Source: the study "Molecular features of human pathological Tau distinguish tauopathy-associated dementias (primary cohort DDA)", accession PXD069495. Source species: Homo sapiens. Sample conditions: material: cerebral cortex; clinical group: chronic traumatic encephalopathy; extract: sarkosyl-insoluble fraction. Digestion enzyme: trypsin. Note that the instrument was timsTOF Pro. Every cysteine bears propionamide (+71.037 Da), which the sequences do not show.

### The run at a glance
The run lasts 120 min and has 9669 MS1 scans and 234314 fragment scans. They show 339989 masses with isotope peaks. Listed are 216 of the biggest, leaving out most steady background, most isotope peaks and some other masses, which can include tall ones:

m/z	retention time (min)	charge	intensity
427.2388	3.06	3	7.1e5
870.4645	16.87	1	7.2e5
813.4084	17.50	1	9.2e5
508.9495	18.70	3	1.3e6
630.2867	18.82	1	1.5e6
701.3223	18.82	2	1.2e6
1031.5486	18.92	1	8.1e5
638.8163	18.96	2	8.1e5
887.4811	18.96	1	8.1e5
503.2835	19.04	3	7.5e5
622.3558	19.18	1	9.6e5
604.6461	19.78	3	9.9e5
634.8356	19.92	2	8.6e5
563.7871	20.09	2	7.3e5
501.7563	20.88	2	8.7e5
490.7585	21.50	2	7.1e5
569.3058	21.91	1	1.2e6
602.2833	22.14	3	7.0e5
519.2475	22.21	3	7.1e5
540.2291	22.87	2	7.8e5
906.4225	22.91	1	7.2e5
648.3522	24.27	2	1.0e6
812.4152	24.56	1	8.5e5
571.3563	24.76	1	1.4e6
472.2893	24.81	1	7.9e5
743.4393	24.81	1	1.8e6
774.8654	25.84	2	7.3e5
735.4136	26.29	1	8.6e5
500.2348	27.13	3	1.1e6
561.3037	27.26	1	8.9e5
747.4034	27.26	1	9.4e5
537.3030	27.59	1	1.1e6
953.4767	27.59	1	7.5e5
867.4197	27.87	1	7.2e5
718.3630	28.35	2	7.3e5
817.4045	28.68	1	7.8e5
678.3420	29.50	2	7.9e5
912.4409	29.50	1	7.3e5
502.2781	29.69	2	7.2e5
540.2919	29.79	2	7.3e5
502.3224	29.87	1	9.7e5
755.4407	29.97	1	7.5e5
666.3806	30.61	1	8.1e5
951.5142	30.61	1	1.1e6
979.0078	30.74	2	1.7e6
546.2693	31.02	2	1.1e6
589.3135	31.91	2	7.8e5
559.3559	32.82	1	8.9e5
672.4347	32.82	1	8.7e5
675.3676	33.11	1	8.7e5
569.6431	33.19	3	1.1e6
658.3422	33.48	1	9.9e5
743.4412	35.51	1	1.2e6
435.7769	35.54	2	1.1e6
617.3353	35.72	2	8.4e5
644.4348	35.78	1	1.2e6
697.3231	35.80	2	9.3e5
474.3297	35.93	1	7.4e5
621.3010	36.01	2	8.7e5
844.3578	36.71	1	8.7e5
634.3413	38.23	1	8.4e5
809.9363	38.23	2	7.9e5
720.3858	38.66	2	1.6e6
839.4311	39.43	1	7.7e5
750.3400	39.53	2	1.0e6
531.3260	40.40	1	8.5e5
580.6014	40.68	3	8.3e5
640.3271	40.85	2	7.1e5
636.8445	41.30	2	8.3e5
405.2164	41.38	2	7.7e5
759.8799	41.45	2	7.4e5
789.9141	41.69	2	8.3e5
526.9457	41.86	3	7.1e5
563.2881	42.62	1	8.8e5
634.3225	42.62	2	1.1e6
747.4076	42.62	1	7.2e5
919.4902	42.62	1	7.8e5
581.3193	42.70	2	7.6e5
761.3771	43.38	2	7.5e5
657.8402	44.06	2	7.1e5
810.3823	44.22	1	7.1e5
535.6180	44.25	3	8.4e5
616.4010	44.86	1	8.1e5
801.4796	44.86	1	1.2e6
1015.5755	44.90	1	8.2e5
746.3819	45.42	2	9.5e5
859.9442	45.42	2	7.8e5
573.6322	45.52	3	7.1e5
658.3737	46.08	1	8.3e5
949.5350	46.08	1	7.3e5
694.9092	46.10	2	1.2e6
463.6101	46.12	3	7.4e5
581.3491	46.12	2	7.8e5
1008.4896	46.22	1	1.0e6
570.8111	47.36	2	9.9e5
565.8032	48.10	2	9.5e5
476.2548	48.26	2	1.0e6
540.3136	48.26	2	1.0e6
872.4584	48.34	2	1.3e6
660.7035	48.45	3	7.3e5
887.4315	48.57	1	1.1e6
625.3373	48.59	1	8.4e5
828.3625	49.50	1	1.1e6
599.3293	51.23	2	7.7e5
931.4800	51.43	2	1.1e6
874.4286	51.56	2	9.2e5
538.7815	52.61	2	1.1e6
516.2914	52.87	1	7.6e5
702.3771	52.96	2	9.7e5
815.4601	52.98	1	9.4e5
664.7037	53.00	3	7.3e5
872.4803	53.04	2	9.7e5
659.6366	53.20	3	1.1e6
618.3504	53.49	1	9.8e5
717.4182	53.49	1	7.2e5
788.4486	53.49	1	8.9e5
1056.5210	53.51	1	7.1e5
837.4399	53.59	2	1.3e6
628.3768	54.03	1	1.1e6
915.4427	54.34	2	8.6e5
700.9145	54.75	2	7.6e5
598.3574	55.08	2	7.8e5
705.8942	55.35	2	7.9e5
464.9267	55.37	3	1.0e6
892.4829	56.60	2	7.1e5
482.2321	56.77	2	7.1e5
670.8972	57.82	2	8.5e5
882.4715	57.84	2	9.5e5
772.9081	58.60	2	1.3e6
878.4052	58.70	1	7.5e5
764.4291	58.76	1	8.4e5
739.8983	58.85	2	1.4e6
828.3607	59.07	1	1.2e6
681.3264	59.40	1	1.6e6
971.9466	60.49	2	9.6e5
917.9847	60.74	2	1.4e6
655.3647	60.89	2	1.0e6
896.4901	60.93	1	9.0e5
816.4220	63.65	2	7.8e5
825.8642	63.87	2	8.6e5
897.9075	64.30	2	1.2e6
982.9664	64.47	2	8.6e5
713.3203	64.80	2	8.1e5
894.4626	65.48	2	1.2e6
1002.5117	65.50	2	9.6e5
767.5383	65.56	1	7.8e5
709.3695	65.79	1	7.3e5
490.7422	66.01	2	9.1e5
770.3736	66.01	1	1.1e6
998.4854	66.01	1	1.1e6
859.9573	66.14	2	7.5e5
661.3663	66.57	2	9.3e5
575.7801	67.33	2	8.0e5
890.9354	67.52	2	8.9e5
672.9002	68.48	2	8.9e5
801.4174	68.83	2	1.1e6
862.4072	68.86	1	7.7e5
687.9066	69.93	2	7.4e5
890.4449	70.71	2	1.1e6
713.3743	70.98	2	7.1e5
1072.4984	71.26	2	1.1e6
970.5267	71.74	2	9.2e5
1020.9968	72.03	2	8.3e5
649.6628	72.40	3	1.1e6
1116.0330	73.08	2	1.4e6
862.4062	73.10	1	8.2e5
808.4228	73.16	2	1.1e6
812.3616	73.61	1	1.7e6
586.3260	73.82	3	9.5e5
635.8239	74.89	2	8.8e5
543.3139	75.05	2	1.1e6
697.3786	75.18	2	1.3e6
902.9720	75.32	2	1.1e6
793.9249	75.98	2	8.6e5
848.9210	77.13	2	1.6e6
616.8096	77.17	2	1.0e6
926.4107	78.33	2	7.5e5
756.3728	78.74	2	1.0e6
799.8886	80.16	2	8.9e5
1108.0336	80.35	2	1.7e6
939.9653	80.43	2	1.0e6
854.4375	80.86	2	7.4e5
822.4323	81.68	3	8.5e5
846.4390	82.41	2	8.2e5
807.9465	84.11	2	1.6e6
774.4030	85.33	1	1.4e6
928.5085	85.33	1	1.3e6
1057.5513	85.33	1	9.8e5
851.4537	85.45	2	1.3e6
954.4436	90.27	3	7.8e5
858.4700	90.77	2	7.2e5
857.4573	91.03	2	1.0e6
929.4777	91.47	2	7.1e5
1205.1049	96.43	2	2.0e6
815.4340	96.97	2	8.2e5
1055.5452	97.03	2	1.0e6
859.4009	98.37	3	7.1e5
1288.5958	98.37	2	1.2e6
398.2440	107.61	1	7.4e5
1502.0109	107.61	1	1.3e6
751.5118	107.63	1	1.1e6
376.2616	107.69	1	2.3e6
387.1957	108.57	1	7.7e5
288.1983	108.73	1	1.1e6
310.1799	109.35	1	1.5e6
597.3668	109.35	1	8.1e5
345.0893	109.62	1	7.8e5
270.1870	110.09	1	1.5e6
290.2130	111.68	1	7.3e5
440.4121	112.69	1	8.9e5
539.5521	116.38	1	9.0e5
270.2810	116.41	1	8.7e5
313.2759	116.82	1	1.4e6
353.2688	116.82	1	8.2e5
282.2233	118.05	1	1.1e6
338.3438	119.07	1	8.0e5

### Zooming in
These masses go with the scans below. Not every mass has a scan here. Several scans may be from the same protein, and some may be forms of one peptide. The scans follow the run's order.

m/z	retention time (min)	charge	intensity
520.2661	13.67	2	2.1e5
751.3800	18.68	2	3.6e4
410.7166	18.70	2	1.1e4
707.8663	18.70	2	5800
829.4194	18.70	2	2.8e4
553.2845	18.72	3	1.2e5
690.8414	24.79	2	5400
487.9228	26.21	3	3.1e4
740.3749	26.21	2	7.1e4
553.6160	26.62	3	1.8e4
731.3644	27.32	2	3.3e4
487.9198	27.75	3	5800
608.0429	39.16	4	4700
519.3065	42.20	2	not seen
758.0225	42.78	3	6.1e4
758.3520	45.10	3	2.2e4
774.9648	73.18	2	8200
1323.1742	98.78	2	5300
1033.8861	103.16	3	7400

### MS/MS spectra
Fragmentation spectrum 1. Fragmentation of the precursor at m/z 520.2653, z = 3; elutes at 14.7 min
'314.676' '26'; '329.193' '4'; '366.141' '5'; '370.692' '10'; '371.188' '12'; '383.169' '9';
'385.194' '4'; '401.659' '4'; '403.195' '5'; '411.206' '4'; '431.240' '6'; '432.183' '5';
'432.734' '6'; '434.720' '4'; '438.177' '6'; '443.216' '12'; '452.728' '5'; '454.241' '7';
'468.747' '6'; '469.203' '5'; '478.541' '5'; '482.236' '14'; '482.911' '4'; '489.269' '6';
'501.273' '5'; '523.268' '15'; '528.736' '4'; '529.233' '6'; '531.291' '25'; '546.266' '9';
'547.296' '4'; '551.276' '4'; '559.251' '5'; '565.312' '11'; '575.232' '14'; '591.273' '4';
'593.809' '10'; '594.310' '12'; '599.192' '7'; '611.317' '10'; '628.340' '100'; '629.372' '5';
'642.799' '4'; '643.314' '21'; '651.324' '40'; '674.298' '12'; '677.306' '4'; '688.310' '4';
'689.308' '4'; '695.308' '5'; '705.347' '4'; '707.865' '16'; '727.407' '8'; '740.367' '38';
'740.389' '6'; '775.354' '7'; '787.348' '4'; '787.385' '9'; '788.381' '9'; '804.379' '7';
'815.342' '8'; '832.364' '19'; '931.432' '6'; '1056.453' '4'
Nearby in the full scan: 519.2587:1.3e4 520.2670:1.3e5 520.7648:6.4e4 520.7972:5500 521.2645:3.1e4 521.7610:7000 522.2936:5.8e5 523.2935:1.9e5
Peptide candidates:
1. GSLDNAHHVPGGGNVK (0.99)
Protein: Microtubule-associated protein 2 (MAP2, P11137)
Assignments: y6 531.291; y7 628.340; y7^2 314.676; y8 727.407; y9^2 432.734; y10^2 501.273; y12^2 593.809; y13^2 651.324; y14^2 707.865; b7 695.308; b8 832.364; b9 931.432; y7-NH3 611.317; y13-NH3^2 642.799; b5-H2O 469.203; b7-H2O 677.306; b8-NH3 815.342; b13-H2O^2 591.273; a8 804.379; int(PGGGN) 383.169; int(DNAH) 438.177; int(PGGGNV) 482.236; y12^2 13C 594.310

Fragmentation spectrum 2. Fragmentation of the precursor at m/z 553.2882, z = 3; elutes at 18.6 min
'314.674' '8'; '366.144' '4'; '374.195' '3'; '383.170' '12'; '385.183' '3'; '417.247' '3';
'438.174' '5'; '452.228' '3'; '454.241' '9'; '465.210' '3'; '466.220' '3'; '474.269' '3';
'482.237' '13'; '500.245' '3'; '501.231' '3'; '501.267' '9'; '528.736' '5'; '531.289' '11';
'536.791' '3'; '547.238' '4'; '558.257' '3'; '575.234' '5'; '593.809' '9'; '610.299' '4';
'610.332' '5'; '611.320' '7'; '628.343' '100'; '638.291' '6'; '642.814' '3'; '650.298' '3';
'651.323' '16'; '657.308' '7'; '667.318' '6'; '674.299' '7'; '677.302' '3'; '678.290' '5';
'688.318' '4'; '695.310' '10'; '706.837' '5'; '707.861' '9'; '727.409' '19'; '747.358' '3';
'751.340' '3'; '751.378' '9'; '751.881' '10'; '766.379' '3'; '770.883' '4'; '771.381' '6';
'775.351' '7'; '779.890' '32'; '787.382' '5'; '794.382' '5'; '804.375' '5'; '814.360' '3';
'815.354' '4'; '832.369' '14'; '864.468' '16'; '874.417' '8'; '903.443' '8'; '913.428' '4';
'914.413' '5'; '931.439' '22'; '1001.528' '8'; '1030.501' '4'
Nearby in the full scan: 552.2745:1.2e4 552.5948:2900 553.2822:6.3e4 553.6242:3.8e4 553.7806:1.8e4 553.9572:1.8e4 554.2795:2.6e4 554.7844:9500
Relative to scan 1, the neutral mass is about 99.07 Da heavier. The peaks in common include that scan's y6, y7, y7^2, y8, y10^2, y12^2, y13^2 and y14^2. Moved by the same mass: that scan's b7 to 794.382 (b8 here), b8 to 931.439 (b9 here), b9 to 1030.501 (b10 here).
Peptide candidates:
1. VGSLDNAHHVPGGGNVK (0.99)
Protein: Microtubule-associated protein 2 (MAP2, P11137)
Assignments: y4 417.247; y5 474.269; y6 531.289; y7 628.343; y7^2 314.674; y8 727.409; y9 864.468; y10 1001.528; y10^2 501.267; y11^2 536.791; y12^2 593.809; y13^2 651.323; y14^2 707.861; y15^2 751.378; y16^2 779.890; b8 794.382; b9 931.439; b9^2 466.220; b10 1030.501; b15^2 706.837; y7-NH3 611.320; y13-NH3^2 642.814; y16-H2O^2 770.883; y16-NH3^2 771.381; b9-H2O 913.428; b9-NH3 914.413; b16-H2O^2 747.358; a9 903.443; int(HHV) 374.195; int(PGGGN) 383.170; int(DNAH) 438.174; int(PGGGNV) 482.237; y15^2 13C 751.881

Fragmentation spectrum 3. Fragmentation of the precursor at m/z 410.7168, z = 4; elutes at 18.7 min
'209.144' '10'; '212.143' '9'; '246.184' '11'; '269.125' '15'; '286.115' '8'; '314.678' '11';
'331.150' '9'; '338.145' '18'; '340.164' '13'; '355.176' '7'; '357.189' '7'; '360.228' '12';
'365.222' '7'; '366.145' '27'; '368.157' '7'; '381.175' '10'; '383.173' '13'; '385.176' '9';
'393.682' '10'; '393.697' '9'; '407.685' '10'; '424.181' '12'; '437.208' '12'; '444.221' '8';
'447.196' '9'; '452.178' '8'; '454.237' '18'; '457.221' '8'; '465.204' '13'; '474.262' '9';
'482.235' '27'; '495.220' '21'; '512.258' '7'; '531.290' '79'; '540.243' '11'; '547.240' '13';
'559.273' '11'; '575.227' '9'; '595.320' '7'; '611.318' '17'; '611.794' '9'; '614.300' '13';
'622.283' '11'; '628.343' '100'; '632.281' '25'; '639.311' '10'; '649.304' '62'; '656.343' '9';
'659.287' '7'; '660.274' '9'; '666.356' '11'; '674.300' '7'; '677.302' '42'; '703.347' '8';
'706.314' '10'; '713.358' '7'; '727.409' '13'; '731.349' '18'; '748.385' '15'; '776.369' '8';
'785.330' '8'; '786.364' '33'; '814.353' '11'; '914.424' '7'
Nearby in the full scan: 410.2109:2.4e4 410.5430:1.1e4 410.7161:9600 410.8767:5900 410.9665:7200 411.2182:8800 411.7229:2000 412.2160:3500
Peptide candidates:
1. VGS[Dehydrated]LDNAHHVPGGGNVK (0.45)
2. VGSLD[Dehydrated]NAHHVPGGGNVK (0.40)
3. other (0.15)
Protein: Microtubule-associated protein 2 (MAP2, P11137)
Assignments (top candidate): y2 246.184; y3 360.228; y5 474.262; y6 531.290; y7 628.343; y7^2 314.678; y8 727.409; b5 454.237; b7 639.311; b8 776.369; b9^2 457.221; y7-NH3 611.318; b7-NH3 622.283; int(PGGG) 269.125; int(GGGN) 286.115; int(PGGGNV) 482.235

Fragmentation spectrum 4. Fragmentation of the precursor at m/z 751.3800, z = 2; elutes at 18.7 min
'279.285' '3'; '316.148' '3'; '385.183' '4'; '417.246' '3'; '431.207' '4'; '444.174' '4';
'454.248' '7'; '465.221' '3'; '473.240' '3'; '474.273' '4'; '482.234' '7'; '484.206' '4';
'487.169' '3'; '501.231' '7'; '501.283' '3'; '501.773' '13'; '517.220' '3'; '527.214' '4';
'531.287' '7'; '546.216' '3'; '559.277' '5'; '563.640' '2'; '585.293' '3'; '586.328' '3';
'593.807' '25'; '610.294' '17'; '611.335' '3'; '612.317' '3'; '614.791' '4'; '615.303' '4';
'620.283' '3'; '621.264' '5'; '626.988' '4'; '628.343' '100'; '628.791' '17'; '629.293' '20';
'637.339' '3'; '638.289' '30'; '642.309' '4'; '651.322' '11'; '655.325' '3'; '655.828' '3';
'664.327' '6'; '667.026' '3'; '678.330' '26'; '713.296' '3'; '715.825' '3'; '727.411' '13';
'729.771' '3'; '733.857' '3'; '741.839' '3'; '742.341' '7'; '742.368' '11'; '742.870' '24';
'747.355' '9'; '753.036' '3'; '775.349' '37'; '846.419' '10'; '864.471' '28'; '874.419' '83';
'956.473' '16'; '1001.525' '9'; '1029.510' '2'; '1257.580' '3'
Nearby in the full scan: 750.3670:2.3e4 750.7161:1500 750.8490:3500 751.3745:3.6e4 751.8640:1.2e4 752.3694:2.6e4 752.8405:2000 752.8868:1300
Against scan 1, the neutral mass is about 57.03 Da lighter. The peaks in common include scan 1's y6, y7, y8, y12^2 and y13^2. Moved by the same mass: that scan's b7 to 638.289 (b6 here), b8 to 775.349 (b7 here), b9 to 874.419 (b8 here).
Peptide candidates:
1. SLDNAHHVPGGGNVK (0.99)
Protein: Microtubule-associated protein 2 (MAP2, P11137)
Assignments: y4 417.246; y5 474.273; y6 531.287; y7 628.343; y8 727.411; y9 864.471; y10 1001.525; y12^2 593.807; y13^2 651.322; b3 316.148; b5 501.231; b6 638.289; b7 775.349; b8 874.419; b13^2 628.791; b14^2 678.330; y12-NH3^2 585.293; b5-NH3 484.206; b6-H2O 620.283; b6-NH3 621.264; a5 473.240; a6 610.294; a7 747.355; a8 846.419; precursor-H2O^2 742.368; precursor-NH3^2 742.870; int(PGGGNV) 482.234; b13^2 13C 629.293

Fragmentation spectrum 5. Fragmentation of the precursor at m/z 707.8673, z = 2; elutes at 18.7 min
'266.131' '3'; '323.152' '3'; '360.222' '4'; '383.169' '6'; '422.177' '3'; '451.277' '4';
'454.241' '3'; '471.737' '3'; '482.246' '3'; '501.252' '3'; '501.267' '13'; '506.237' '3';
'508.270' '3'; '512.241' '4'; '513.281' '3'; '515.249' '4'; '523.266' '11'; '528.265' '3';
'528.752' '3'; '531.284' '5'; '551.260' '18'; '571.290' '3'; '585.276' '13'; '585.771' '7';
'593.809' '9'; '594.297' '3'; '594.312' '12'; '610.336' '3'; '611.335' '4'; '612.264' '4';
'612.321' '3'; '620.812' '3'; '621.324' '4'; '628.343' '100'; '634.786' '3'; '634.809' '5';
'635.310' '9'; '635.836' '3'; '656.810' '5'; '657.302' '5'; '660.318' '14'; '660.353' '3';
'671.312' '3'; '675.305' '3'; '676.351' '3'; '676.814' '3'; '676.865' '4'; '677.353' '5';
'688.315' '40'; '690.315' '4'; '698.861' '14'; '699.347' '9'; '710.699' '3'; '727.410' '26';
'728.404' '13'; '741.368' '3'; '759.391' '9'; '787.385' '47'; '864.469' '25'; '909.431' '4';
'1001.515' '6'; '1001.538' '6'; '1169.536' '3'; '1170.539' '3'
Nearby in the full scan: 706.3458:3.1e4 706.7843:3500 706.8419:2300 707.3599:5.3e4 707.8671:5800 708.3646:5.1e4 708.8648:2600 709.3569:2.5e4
Relative to scan 4, this peptide measures about 87.03 Da lighter. Recurring here: that scan's y6, y7, y8, y9, y10 and y12^2. Moved by the same mass, divided by the ion's charge: scan 4's b6 to 551.260 (b5 here), b7 to 688.315 (b6 here), b8 to 787.385 (b7 here), b13^2 to 585.276 (b12^2 here), b14^2 to 634.809 (b13^2 here).
Peptide candidates:
1. LDNAHHVPGGGNVK (0.99)
Protein: Microtubule-associated protein 2 (MAP2, P11137)
Assignments: y3 360.222; y6 531.284; y7 628.343; y8 727.410; y9 864.469; y10 1001.538; y10^2 501.267; y12^2 593.809; b5 551.260; b6 688.315; b7 787.385; b12 1169.536; b12^2 585.276; b13^2 634.809; a5 523.266; a6 660.318; a7 759.391; precursor-H2O^2 698.861; precursor-NH3^2 699.347; int(PGGGN) 383.169; y12^2 13C 594.312; b12 13C 1170.539

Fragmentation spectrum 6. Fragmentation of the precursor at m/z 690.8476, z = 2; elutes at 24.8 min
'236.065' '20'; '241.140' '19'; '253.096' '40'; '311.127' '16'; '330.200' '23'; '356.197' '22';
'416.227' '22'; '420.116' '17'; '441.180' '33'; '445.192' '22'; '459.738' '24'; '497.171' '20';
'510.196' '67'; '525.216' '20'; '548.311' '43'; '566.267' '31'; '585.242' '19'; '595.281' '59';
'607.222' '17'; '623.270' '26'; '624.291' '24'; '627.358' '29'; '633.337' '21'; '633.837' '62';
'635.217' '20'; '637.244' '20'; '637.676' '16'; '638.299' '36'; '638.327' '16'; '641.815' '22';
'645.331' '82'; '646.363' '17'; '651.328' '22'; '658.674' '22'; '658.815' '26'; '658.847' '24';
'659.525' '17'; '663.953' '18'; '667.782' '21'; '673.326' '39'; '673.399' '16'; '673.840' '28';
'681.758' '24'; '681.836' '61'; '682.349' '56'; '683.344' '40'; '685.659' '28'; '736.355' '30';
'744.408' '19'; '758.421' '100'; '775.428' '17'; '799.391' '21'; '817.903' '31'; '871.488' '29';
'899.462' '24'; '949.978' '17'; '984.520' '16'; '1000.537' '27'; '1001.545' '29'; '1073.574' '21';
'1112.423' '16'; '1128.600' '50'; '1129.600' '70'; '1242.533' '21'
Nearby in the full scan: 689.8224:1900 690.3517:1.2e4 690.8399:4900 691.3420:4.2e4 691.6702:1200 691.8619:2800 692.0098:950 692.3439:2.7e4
Peptide candidates:
1. DHGAEIITQSPGR (0.99)
Protein: Microtubule-associated protein 2 (MAP2, P11137)
Assignments: y4 416.227; y6 645.331; y7 758.421; y8 871.488; y9 1000.537; y11 1128.600; y12^2 633.337; b2 253.096; b5 510.196; b6 623.270; b7 736.355; b11-H2O^2 566.267; b12-NH3^2 595.281; precursor-H2O^2 681.836; y9 13C 1001.545

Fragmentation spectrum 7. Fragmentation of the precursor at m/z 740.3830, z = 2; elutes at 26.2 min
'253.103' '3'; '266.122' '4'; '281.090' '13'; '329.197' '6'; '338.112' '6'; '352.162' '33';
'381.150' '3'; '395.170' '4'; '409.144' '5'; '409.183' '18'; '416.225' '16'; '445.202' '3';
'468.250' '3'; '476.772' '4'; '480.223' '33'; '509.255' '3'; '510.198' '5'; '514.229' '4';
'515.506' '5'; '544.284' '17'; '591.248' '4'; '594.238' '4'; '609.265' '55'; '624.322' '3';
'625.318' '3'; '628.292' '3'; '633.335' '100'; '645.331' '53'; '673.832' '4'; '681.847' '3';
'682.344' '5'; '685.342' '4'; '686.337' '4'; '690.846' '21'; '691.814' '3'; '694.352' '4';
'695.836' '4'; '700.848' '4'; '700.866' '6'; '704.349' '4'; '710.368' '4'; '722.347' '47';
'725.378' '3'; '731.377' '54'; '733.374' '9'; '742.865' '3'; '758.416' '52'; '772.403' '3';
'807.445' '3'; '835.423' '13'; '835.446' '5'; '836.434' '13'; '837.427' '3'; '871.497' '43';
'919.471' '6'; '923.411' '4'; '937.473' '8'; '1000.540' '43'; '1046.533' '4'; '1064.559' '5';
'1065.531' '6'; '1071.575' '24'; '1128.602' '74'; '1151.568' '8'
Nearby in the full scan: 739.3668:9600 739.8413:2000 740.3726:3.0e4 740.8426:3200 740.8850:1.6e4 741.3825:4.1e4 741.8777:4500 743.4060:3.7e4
Relative to scan 6, the neutral mass is about 99.07 Da heavier. Recurring here: scan 6's y4, y6, y7, y8, y9, y11 and y12^2. Moved by the same mass: that scan's b2 to 352.162 (b3 here), b5 to 609.265 (b6 here), b6 to 722.347 (b7 here), b7 to 835.423 (b8 here).
Peptide candidates:
1. VDHGAEIITQSPGR (0.99)
Protein: Microtubule-associated protein 2 (MAP2, P11137)
Assignments: y3 329.197; y4 416.225; y5 544.284; y6 645.331; y7 758.416; y8 871.497; y9 1000.540; y10 1071.575; y11 1128.602; y12^2 633.335; y13^2 690.846; b3 352.162; b4 409.183; b5 480.223; b6 609.265; b7 722.347; b8 835.423; b11 1151.568; y12-H2O^2 624.322; y13-H2O^2 681.847; b6-H2O 591.248; b10-H2O 1046.533; a7 694.352; precursor-H2O^2 731.377; int(DHGA) 381.150; int(HGAE) 395.170; y13-H2O^2 13C 682.344; b8 13C 836.434

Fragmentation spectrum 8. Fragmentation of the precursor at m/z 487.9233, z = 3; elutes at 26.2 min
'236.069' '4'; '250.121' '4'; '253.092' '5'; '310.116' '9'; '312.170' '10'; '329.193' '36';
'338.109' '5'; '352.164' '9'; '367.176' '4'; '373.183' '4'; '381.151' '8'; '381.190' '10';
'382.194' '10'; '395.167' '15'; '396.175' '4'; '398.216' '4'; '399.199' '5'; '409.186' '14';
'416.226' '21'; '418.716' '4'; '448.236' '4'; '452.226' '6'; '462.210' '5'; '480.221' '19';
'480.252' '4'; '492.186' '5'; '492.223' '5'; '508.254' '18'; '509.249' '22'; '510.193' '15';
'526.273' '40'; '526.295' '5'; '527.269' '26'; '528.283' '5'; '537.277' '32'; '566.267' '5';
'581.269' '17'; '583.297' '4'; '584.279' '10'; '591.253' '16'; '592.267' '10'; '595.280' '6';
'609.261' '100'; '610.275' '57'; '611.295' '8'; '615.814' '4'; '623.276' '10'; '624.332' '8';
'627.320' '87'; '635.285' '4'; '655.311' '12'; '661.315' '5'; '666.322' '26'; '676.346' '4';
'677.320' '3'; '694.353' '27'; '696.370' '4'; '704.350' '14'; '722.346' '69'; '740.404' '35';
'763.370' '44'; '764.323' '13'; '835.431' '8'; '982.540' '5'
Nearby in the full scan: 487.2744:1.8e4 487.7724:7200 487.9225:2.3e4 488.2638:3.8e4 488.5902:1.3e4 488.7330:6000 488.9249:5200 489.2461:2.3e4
Peptide candidates:
1. VDHGAEIITQS[Dehydrated]PGR (0.35)
2. other (0.65)
Protein: Microtubule-associated protein 2 (MAP2, P11137), if the peptide is right
Assignments: y3 329.193; y4 398.216; y5 526.273; y6 627.320; y7 740.404; y9 982.540; y12^2 624.332; b3 352.164; b4 409.186; b5 480.221; b6 609.261; b7 722.346; b8 835.431; b12^2 615.814; y3-NH3 312.170; y4-NH3 381.190; y5-H2O 508.254; y5-NH3 509.249; b5-H2O 462.210; b6-H2O 591.253; a5 452.226; a6 581.269; a7 694.353; int(DH) 253.092; int(DHG) 310.116; int(DHGA) 381.151; int(HGAE) 395.167

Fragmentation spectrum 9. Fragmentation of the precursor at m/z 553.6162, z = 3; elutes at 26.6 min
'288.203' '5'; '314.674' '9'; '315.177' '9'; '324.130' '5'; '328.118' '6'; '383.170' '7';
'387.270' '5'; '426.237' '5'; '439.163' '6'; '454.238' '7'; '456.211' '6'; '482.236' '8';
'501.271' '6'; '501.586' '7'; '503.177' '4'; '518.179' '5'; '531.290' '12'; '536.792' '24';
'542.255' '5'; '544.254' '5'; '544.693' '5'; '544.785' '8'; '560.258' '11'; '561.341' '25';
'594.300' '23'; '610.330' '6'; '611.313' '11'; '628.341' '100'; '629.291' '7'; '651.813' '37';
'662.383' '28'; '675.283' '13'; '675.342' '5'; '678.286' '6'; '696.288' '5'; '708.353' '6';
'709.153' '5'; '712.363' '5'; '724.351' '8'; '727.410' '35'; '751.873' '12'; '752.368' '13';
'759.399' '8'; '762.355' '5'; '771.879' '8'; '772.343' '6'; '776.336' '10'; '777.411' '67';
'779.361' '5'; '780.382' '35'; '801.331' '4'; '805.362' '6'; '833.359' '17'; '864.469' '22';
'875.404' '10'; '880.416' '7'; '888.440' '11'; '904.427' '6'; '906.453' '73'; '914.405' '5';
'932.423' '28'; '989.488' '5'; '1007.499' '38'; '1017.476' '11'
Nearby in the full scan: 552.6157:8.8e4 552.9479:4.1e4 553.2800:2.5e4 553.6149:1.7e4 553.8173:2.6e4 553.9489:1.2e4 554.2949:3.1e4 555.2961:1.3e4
Against scan 2, the neutral mass is about 0.98 Da heavier. Recurring here: scan 2's y6, y7, y7^2, y8, y9, y10^2 and y11^2. Shifted by that mass, divided by the ion's charge: scan 2's b9 to 932.423, y12^2 to 594.300, y13^2 to 651.813, y14^2 to 708.353, y15^2 to 751.873.
Peptide candidates:
1. VGSLDN[Deamidated]AHHVPGGGNVK (0.98)
Protein: Microtubule-associated protein 2 (MAP2, P11137)
Assignments: y6 531.290; y7 628.341; y7^2 314.674; y8 727.410; y9 864.469; y10^2 501.271; y11^2 536.792; y12^2 594.300; y13^2 651.813; y14^2 708.353; y15^2 751.873; y15^3 501.586; y16^2 780.382; b9 932.423; y7-NH3 611.313; b9-H2O 914.405; a9 904.427; int(N[Deamidated]AH) 324.130; int(PGGGN) 383.170; int(PGGGNV) 482.236; y15^2 13C 752.368

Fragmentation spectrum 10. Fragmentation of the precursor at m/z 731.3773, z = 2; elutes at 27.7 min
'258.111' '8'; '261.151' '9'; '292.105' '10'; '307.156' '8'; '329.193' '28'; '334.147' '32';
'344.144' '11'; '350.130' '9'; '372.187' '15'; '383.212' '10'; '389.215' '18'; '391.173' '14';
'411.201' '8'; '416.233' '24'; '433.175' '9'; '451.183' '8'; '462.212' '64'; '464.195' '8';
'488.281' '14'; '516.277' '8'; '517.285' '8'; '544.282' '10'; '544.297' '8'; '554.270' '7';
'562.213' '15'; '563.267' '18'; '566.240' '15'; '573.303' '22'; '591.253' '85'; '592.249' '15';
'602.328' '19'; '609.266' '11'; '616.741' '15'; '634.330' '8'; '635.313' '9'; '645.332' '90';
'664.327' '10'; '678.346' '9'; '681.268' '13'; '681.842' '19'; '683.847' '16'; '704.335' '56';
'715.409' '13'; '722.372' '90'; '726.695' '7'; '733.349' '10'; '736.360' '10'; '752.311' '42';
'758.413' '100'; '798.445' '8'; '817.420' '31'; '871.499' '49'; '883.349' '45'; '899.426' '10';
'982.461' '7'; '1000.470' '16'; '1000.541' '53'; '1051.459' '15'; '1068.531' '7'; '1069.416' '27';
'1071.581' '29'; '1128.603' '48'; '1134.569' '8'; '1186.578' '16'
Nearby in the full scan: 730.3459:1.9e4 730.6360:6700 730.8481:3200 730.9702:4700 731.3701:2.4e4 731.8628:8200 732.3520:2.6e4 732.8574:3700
Relative to scan 7, this peptide measures about 18.01 Da lighter. Shared peaks include scan 7's y3, y5, y6, y7, y8, y9, y10 and y11. Shifted by that mass: scan 7's b3 to 334.147, b4 to 391.173, b5 to 462.212, b6 to 591.253, b7 to 704.335.
Peptide candidates:
1. VD[Dehydrated]HGAEIITQSPGR (0.90)
Protein: Microtubule-associated protein 2 (MAP2, P11137)
Assignments: y3 329.193; y5 544.282; y6 645.332; y7 758.413; y8 871.499; y9 1000.541; y10 1071.581; y11 1128.603; y13^2 681.842; b3 334.147; b4 391.173; b5 462.212; b6 591.253; b7 704.335; b8 817.420; b13-H2O^2 635.313; precursor-H2O^2 722.372; int(D[Dehydrated]HG) 292.105

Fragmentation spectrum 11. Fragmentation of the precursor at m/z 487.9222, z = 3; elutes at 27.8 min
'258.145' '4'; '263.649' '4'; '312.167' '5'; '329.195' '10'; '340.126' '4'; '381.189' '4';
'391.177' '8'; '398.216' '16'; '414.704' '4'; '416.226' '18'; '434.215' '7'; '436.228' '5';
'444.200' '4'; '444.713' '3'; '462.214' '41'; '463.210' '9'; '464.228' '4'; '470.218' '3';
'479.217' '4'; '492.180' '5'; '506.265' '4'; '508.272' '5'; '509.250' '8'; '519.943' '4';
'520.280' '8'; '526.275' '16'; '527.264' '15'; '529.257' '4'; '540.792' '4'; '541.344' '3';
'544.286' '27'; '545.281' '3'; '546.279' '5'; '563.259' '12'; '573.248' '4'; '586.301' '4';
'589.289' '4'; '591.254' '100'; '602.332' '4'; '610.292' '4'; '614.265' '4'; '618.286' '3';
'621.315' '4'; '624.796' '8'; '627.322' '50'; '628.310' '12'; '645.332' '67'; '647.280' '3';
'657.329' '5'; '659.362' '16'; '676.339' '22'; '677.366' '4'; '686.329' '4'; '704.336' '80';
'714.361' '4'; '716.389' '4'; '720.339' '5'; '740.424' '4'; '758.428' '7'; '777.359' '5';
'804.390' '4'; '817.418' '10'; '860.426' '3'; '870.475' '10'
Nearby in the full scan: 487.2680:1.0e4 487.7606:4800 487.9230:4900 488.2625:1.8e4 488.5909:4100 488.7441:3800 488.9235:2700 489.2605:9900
Same neutral mass as scan 10, at another charge and at about the same time. The peaks in common include that scan's b5, b6, b7, b8, y3, y5, y6 and y7.
Peptide candidates:
1. VD[Dehydrated]HGAEIITQSPGR (0.85)
2. other (0.15)
Protein: Microtubule-associated protein 2 (MAP2, P11137)
Assignments: y3 329.195; y4 416.226; y5 544.286; y6 645.332; y7 758.428; b4 391.177; b5 462.214; b6 591.254; b7 704.336; b8 817.418; y3-NH3 312.167; y4-H2O 398.216; y5-H2O 526.275; y5-NH3 527.264; y6-H2O 627.322; y6-NH3 628.310; b5-H2O 444.200; b6-H2O 573.248; b7-H2O 686.329; a5 434.215; a6 563.259; a7 676.339

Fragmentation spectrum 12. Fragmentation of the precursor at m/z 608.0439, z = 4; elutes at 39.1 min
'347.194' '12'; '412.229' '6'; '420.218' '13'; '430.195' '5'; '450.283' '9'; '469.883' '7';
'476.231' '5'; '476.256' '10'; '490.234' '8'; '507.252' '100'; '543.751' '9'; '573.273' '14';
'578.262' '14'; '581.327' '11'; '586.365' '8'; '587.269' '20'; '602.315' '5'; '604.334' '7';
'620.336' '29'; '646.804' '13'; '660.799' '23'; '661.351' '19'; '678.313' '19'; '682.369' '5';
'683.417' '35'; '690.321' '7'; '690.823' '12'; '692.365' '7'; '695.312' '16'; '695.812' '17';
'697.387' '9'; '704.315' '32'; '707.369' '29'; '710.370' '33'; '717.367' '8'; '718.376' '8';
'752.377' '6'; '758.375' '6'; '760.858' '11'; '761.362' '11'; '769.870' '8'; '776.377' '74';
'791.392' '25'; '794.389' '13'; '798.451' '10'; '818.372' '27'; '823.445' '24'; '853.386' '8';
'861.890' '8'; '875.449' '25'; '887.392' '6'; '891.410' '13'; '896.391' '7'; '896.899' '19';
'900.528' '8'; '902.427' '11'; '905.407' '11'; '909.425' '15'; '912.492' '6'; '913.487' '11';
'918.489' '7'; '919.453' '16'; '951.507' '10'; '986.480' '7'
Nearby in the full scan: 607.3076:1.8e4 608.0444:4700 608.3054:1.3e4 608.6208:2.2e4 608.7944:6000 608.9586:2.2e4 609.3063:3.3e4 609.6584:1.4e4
Peptide candidates:
1. RGVSGDRDENSFSLN[Deamidated]SSISSSAR (0.90)
Protein: Microtubule-associated protein 2 (MAP2, P11137)
Assignments: y4 420.218; y5 507.252; y6 620.336; y7 707.369; y8 794.389; y9 909.425; b10^2 543.751; b11^2 587.269; b12^2 660.799; b13^2 704.315; b13^3 469.883; b14^2 760.858; b15^2 818.372; b16^2 861.890; b17^2 905.407; y9-H2O 891.410; b7-H2O 710.370; b11-H2O^2 578.262; b13-H2O^2 695.312; b13-NH3^2 695.812; b16-NH3^2 853.386; b17-H2O^2 896.391; b17-NH3^2 896.899; b14^2 13C 761.362

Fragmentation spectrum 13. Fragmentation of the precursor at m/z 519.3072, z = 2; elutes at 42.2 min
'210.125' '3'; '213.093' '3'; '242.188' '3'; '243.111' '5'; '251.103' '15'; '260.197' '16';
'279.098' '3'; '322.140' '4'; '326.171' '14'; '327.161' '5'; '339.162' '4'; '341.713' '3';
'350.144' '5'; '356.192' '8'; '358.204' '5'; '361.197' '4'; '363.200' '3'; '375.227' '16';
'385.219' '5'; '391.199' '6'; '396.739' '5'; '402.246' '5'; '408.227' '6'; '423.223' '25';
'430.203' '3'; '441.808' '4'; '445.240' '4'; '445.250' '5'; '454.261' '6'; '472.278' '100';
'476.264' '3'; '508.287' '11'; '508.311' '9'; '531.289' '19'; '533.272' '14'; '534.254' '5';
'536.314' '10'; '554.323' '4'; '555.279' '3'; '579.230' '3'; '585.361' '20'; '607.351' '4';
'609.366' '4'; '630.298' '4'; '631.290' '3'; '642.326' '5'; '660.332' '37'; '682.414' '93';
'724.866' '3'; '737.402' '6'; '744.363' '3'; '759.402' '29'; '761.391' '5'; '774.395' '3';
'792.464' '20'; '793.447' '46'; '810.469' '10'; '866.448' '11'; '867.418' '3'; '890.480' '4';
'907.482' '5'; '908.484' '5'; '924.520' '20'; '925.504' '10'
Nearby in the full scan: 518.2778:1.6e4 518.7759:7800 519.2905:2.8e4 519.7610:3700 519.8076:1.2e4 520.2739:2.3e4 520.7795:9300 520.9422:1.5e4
Peptide candidates:
1. INQPLPDLK (0.99)
Protein: Microtubule-associated protein 2 (MAP2, P11137)
Assignments: y2 260.197; y3 375.227; y4 472.278; y5 585.361; y6 682.414; y6^2 341.713; y7 810.469; y8 924.520; b3 356.192; y2-H2O 242.188; y3-NH3 358.204; y4-H2O 454.261; y7-H2O 792.464; y7-NH3 793.447; y7-H2O^2 396.739; y8-NH3 907.482; b2-H2O 210.125; b3-NH3 339.162; b7-NH3 761.391; int(NQ) 243.111; int(LPD) 326.171; int(PLPD) 423.223; y8-NH3 13C 908.484

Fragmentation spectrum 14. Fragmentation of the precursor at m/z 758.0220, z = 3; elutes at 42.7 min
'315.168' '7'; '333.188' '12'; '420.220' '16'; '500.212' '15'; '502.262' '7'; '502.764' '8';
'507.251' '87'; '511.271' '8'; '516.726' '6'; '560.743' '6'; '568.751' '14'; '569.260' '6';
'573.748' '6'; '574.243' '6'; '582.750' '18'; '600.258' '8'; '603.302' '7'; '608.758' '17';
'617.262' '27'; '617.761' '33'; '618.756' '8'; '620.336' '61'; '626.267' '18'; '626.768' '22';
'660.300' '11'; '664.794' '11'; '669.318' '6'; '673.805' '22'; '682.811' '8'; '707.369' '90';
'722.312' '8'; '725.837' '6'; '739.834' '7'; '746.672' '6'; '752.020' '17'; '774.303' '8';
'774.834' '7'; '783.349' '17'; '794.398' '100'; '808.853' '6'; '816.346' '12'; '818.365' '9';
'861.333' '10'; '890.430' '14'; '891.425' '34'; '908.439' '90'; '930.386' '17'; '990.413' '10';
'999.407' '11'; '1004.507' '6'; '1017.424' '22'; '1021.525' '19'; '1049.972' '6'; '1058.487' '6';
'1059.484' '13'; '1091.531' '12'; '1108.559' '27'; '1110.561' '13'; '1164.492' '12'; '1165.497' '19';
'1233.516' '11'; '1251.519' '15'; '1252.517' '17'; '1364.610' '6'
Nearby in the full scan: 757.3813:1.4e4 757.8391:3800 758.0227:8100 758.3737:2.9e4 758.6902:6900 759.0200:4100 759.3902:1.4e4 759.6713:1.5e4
Compared with scan 12, the neutral mass is about 157.10 Da lighter. The peaks in common include that scan's y4, y5, y6, y7 and y8. Moved by the same mass, divided by the ion's charge: that scan's b15^2 to 739.834 (b14^2 here), b16^2 to 783.349 (b15^2 here).
Peptide candidates:
1. GVSGDRDENSFSLNSSISSSAR (0.99)
Protein: Microtubule-associated protein 2 (MAP2, P11137)
Assignments: y3 333.188; y4 420.220; y5 507.251; y6 620.336; y7 707.369; y8 794.398; y9 908.439; y10 1021.525; y10^2 511.271; y11 1108.559; y20^2 1058.487; b8 816.346; b9 930.386; b10 1017.424; b11 1164.492; b11^2 582.750; b12 1251.519; b12^2 626.267; b13 1364.610; b13^2 682.811; b14^2 739.834; b15^2 783.349; y6-NH3 603.302; y9-H2O 890.430; y9-NH3 891.425; y10-NH3 1004.507; y10-H2O^2 502.262; y11-NH3 1091.531; y20-NH3^2 1049.972; b10-H2O 999.407; b10-H2O^2 500.212; b11-H2O^2 573.748; b11-NH3^2 574.243; b12-H2O 1233.516; b12-H2O^2 617.262; b12-NH3^2 617.761; b13-H2O^2 673.805; b15-NH3^2 774.834; precursor-H2O^3 752.020; int(SLN) 315.168; y10-H2O^2 13C 502.764; b12^2 13C 626.768; b12 13C 1252.517

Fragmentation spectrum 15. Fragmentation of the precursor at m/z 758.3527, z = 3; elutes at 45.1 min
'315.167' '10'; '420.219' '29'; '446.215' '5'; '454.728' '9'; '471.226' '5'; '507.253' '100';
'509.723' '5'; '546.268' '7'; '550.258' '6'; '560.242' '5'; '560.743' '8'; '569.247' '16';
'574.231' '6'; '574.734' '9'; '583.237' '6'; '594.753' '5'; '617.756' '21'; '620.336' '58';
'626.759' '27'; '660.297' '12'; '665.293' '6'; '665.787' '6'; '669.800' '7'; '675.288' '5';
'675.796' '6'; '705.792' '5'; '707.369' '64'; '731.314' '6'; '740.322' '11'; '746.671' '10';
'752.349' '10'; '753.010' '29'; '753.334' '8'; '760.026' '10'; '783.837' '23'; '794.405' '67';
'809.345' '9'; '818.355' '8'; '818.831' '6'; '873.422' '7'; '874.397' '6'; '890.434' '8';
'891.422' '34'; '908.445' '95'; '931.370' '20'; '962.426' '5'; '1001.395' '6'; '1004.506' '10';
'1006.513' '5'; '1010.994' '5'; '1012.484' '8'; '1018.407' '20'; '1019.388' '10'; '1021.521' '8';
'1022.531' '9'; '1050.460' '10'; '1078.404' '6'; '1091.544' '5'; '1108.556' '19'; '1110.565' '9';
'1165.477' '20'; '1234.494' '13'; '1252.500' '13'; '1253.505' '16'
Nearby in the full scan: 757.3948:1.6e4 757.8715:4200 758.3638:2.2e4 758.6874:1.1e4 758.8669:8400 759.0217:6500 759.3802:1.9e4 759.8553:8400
Relative to scan 14, the neutral mass is about 0.99 Da heavier. Shared peaks include scan 14's y4, y5, y6, y7, y8, y9, y10 and y11. Shifted by that mass, divided by the ion's charge: that scan's b9 to 931.370, b10 to 1018.407, b11 to 1165.477, b11^2 to 583.237, b12 to 1252.500.
Peptide candidates:
1. GVSGDRDEN[Deamidated]SFSLNSSISSSAR (0.80)
2. other (0.20)
Protein: Microtubule-associated protein 2 (MAP2, P11137), if the peptide is right
Assignments: y4 420.219; y5 507.253; y6 620.336; y7 707.369; y8 794.405; y9 908.445; y9^2 454.728; y10 1021.521; y11 1108.556; b9 931.370; b10 1018.407; b11 1165.477; b11^2 583.237; b12 1252.500; b12^2 626.759; b14^2 740.322; b15^2 783.837; y9-H2O 890.434; y9-NH3 891.422; y9-NH3^2 446.215; y10-NH3 1004.506; y11-NH3 1091.544; y11-NH3^2 546.268; y20-NH3^2 1050.460; b10-NH3 1001.395; b11-H2O^2 574.231; b11-NH3^2 574.734; b12-H2O 1234.494; b12-H2O^2 617.756; b14-H2O^2 731.314; b16-H2O^2 818.355; b16-NH3^2 818.831; b19-NH3^2 962.426; precursor-H2O^3 752.349; int(SLN) 315.167; y10 13C 1022.531; b12 13C 1253.505

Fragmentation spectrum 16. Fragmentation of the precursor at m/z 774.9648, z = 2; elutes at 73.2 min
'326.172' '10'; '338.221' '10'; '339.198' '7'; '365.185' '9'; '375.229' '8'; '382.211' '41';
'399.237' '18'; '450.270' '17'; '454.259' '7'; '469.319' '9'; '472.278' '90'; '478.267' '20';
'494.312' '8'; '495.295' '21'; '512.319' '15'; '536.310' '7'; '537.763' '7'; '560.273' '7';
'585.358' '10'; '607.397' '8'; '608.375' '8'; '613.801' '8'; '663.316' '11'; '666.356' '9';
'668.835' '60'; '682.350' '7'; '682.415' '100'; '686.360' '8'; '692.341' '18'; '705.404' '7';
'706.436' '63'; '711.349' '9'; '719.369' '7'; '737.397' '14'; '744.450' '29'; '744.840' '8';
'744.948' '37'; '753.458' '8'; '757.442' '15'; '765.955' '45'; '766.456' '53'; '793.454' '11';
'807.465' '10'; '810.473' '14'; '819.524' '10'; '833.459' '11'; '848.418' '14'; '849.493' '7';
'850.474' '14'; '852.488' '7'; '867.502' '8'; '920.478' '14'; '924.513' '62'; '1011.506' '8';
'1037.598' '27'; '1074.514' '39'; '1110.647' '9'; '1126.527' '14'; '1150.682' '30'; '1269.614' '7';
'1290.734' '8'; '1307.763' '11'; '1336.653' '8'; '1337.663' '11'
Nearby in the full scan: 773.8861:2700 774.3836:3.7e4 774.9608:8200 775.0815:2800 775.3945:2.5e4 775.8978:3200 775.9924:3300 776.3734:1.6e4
Compared with scan 13, this peptide measures about 511.32 Da heavier. Shared peaks include scan 13's y3, y4, y5, y6, y7 and y8. Shifted by that mass: that scan's b3 to 867.502 (b7 here).
Peptide candidates:
1. QLR[Deamidated]LINQPLPDLK (0.90)
Protein: Microtubule-associated protein 2 (MAP2, P11137)
Assignments: y3 375.229; y4 472.278; y5 585.358; y6 682.415; y7 810.473; y8 924.513; y9 1037.598; y10 1150.682; y11 1307.763; b3 399.237; b4 512.319; b7 867.502; y4-H2O 454.259; y7-NH3 793.454; y11-NH3 1290.734; b3-NH3 382.211; b4-H2O 494.312; b4-NH3 495.295; b5-H2O 607.397; b5-NH3 608.375; b7-H2O 849.493; b7-NH3 850.474; precursor-H2O^2 765.955; precursor-NH3^2 766.456; int(LPD) 326.172; int(PLPDL) 536.310

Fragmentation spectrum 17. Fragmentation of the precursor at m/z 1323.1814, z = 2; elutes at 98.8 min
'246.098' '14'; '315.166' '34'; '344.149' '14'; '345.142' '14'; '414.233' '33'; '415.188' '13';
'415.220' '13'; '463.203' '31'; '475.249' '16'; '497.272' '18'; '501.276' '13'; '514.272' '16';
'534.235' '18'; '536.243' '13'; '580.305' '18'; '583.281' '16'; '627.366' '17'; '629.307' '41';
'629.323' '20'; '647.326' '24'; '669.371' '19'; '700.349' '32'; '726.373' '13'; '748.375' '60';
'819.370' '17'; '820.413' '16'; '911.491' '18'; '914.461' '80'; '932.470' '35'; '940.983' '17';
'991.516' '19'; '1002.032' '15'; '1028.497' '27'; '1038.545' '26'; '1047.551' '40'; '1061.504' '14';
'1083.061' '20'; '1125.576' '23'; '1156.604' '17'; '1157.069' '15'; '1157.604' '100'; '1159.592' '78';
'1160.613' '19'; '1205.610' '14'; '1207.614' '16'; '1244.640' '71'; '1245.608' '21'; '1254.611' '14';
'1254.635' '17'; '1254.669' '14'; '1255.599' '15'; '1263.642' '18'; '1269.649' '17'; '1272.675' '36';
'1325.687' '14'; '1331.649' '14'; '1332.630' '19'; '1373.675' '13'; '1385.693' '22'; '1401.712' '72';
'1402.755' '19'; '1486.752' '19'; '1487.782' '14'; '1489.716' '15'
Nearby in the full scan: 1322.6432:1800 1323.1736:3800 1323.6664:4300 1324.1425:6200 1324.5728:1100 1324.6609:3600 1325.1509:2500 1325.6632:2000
Peptide candidates:
1. LSNVSSSGSINLLESPQLATLAEDVT (0.99)
Protein: Microtubule-associated protein 2 (MAP2, P11137)
Assignments: y4 463.203; y5 534.235; y6 647.326; y7 748.375; y11 1157.604; y12 1244.640; y13 1373.675; y14 1486.752; b3 315.166; b4 414.233; b5 501.276; b9 819.370; b10 932.470; b12 1159.592; b13 1272.675; b14 1401.712; y6-H2O 629.307; b10-H2O 914.461; b11-H2O 1028.497; b13-H2O 1254.669; int(TLAE) 415.220

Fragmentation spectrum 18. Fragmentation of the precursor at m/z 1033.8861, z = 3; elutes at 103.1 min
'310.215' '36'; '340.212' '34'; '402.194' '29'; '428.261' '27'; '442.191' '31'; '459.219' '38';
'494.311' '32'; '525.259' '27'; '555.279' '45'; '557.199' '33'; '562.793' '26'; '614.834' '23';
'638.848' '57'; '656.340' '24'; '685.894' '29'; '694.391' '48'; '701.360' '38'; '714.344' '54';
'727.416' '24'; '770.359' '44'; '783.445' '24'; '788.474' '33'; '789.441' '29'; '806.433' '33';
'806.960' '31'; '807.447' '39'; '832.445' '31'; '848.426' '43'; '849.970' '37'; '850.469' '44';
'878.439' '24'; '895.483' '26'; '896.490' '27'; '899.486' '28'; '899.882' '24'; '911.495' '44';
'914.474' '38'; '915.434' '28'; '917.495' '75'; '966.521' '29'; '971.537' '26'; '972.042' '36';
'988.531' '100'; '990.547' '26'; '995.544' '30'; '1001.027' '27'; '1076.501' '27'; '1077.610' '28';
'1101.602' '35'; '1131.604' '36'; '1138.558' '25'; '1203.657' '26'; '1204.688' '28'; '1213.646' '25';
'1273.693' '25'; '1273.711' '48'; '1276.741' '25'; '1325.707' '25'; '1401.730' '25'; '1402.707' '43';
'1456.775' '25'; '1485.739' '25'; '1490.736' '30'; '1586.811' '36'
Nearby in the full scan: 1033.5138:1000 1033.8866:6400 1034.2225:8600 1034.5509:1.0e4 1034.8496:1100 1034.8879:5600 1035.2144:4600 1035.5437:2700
Against scan 17, the neutral mass is about 454.29 Da heavier. Recurring here: that scan's b14. Moved by the same mass: that scan's y4 to 917.495 (y9 here), y5 to 988.531 (y10 here), y6 to 1101.602 (y11 here).
Peptide candidates:
1. LSNVSSSGSINLLESPQLATLAEDVTAALAK (0.60)
2. other (0.40)
Protein: Microtubule-associated protein 2 (MAP2, P11137), if the peptide is right
Assignments: y9 917.495; y10 988.531; y11 1101.602; y13 1273.693; y17^2 849.970; y18^2 914.474; b14 1401.730; y9-H2O 899.486; b8-H2O 714.344; b10-NH3 915.434; int(ESPQ) 442.191; y17^2 13C 850.469

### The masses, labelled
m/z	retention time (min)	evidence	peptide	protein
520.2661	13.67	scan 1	GSLDNAHHVPGGGNVK	MAP2
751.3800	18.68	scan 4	SLDNAHHVPGGGNVK	MAP2
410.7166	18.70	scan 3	VGS[Dehydrated]LDNAHHVPGGGNVK (site uncertain)	MAP2
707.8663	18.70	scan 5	LDNAHHVPGGGNVK	MAP2
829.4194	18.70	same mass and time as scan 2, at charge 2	VGSLDNAHHVPGGGNVK	MAP2
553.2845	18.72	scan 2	VGSLDNAHHVPGGGNVK	MAP2
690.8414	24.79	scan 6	DHGAEIITQSPGR	MAP2
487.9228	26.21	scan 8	VDHGAEIITQS[Dehydrated]PGR (only a guess)	MAP2, if the peptide is right
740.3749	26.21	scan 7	VDHGAEIITQSPGR	MAP2
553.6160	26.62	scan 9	VGSLDN[Deamidated]AHHVPGGGNVK	MAP2
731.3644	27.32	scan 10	VD[Dehydrated]HGAEIITQSPGR	MAP2
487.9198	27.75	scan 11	VD[Dehydrated]HGAEIITQSPGR	MAP2
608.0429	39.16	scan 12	RGVSGDRDENSFSLN[Deamidated]SSISSSAR	MAP2
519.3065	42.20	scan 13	INQPLPDLK	MAP2
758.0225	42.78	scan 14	GVSGDRDENSFSLNSSISSSAR	MAP2
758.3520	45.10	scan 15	GVSGDRDEN[Deamidated]SFSLNSSISSSAR (uncertain)	MAP2, if the peptide is right
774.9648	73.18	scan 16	QLR[Deamidated]LINQPLPDLK	MAP2
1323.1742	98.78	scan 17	LSNVSSSGSINLLESPQLATLAEDVT	MAP2
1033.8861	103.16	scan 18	LSNVSSSGSINLLESPQLATLAEDVTAALAK (uncertain)	MAP2, if the peptide is right

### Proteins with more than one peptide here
- Scans 1, 2, 3, 4, 5, 6, 7, 9, 10, 11, 12, 13, 14, 16 and 17: 11 peptides of Microtubule-associated protein 2 (MAP2, P11137). These scans cover residues 1552-1574, 1659-1671, 1740-1756, 1772-1785 and 1794-1819 of its 1827 residues. Scans 8, 15 and 18 may belong here too.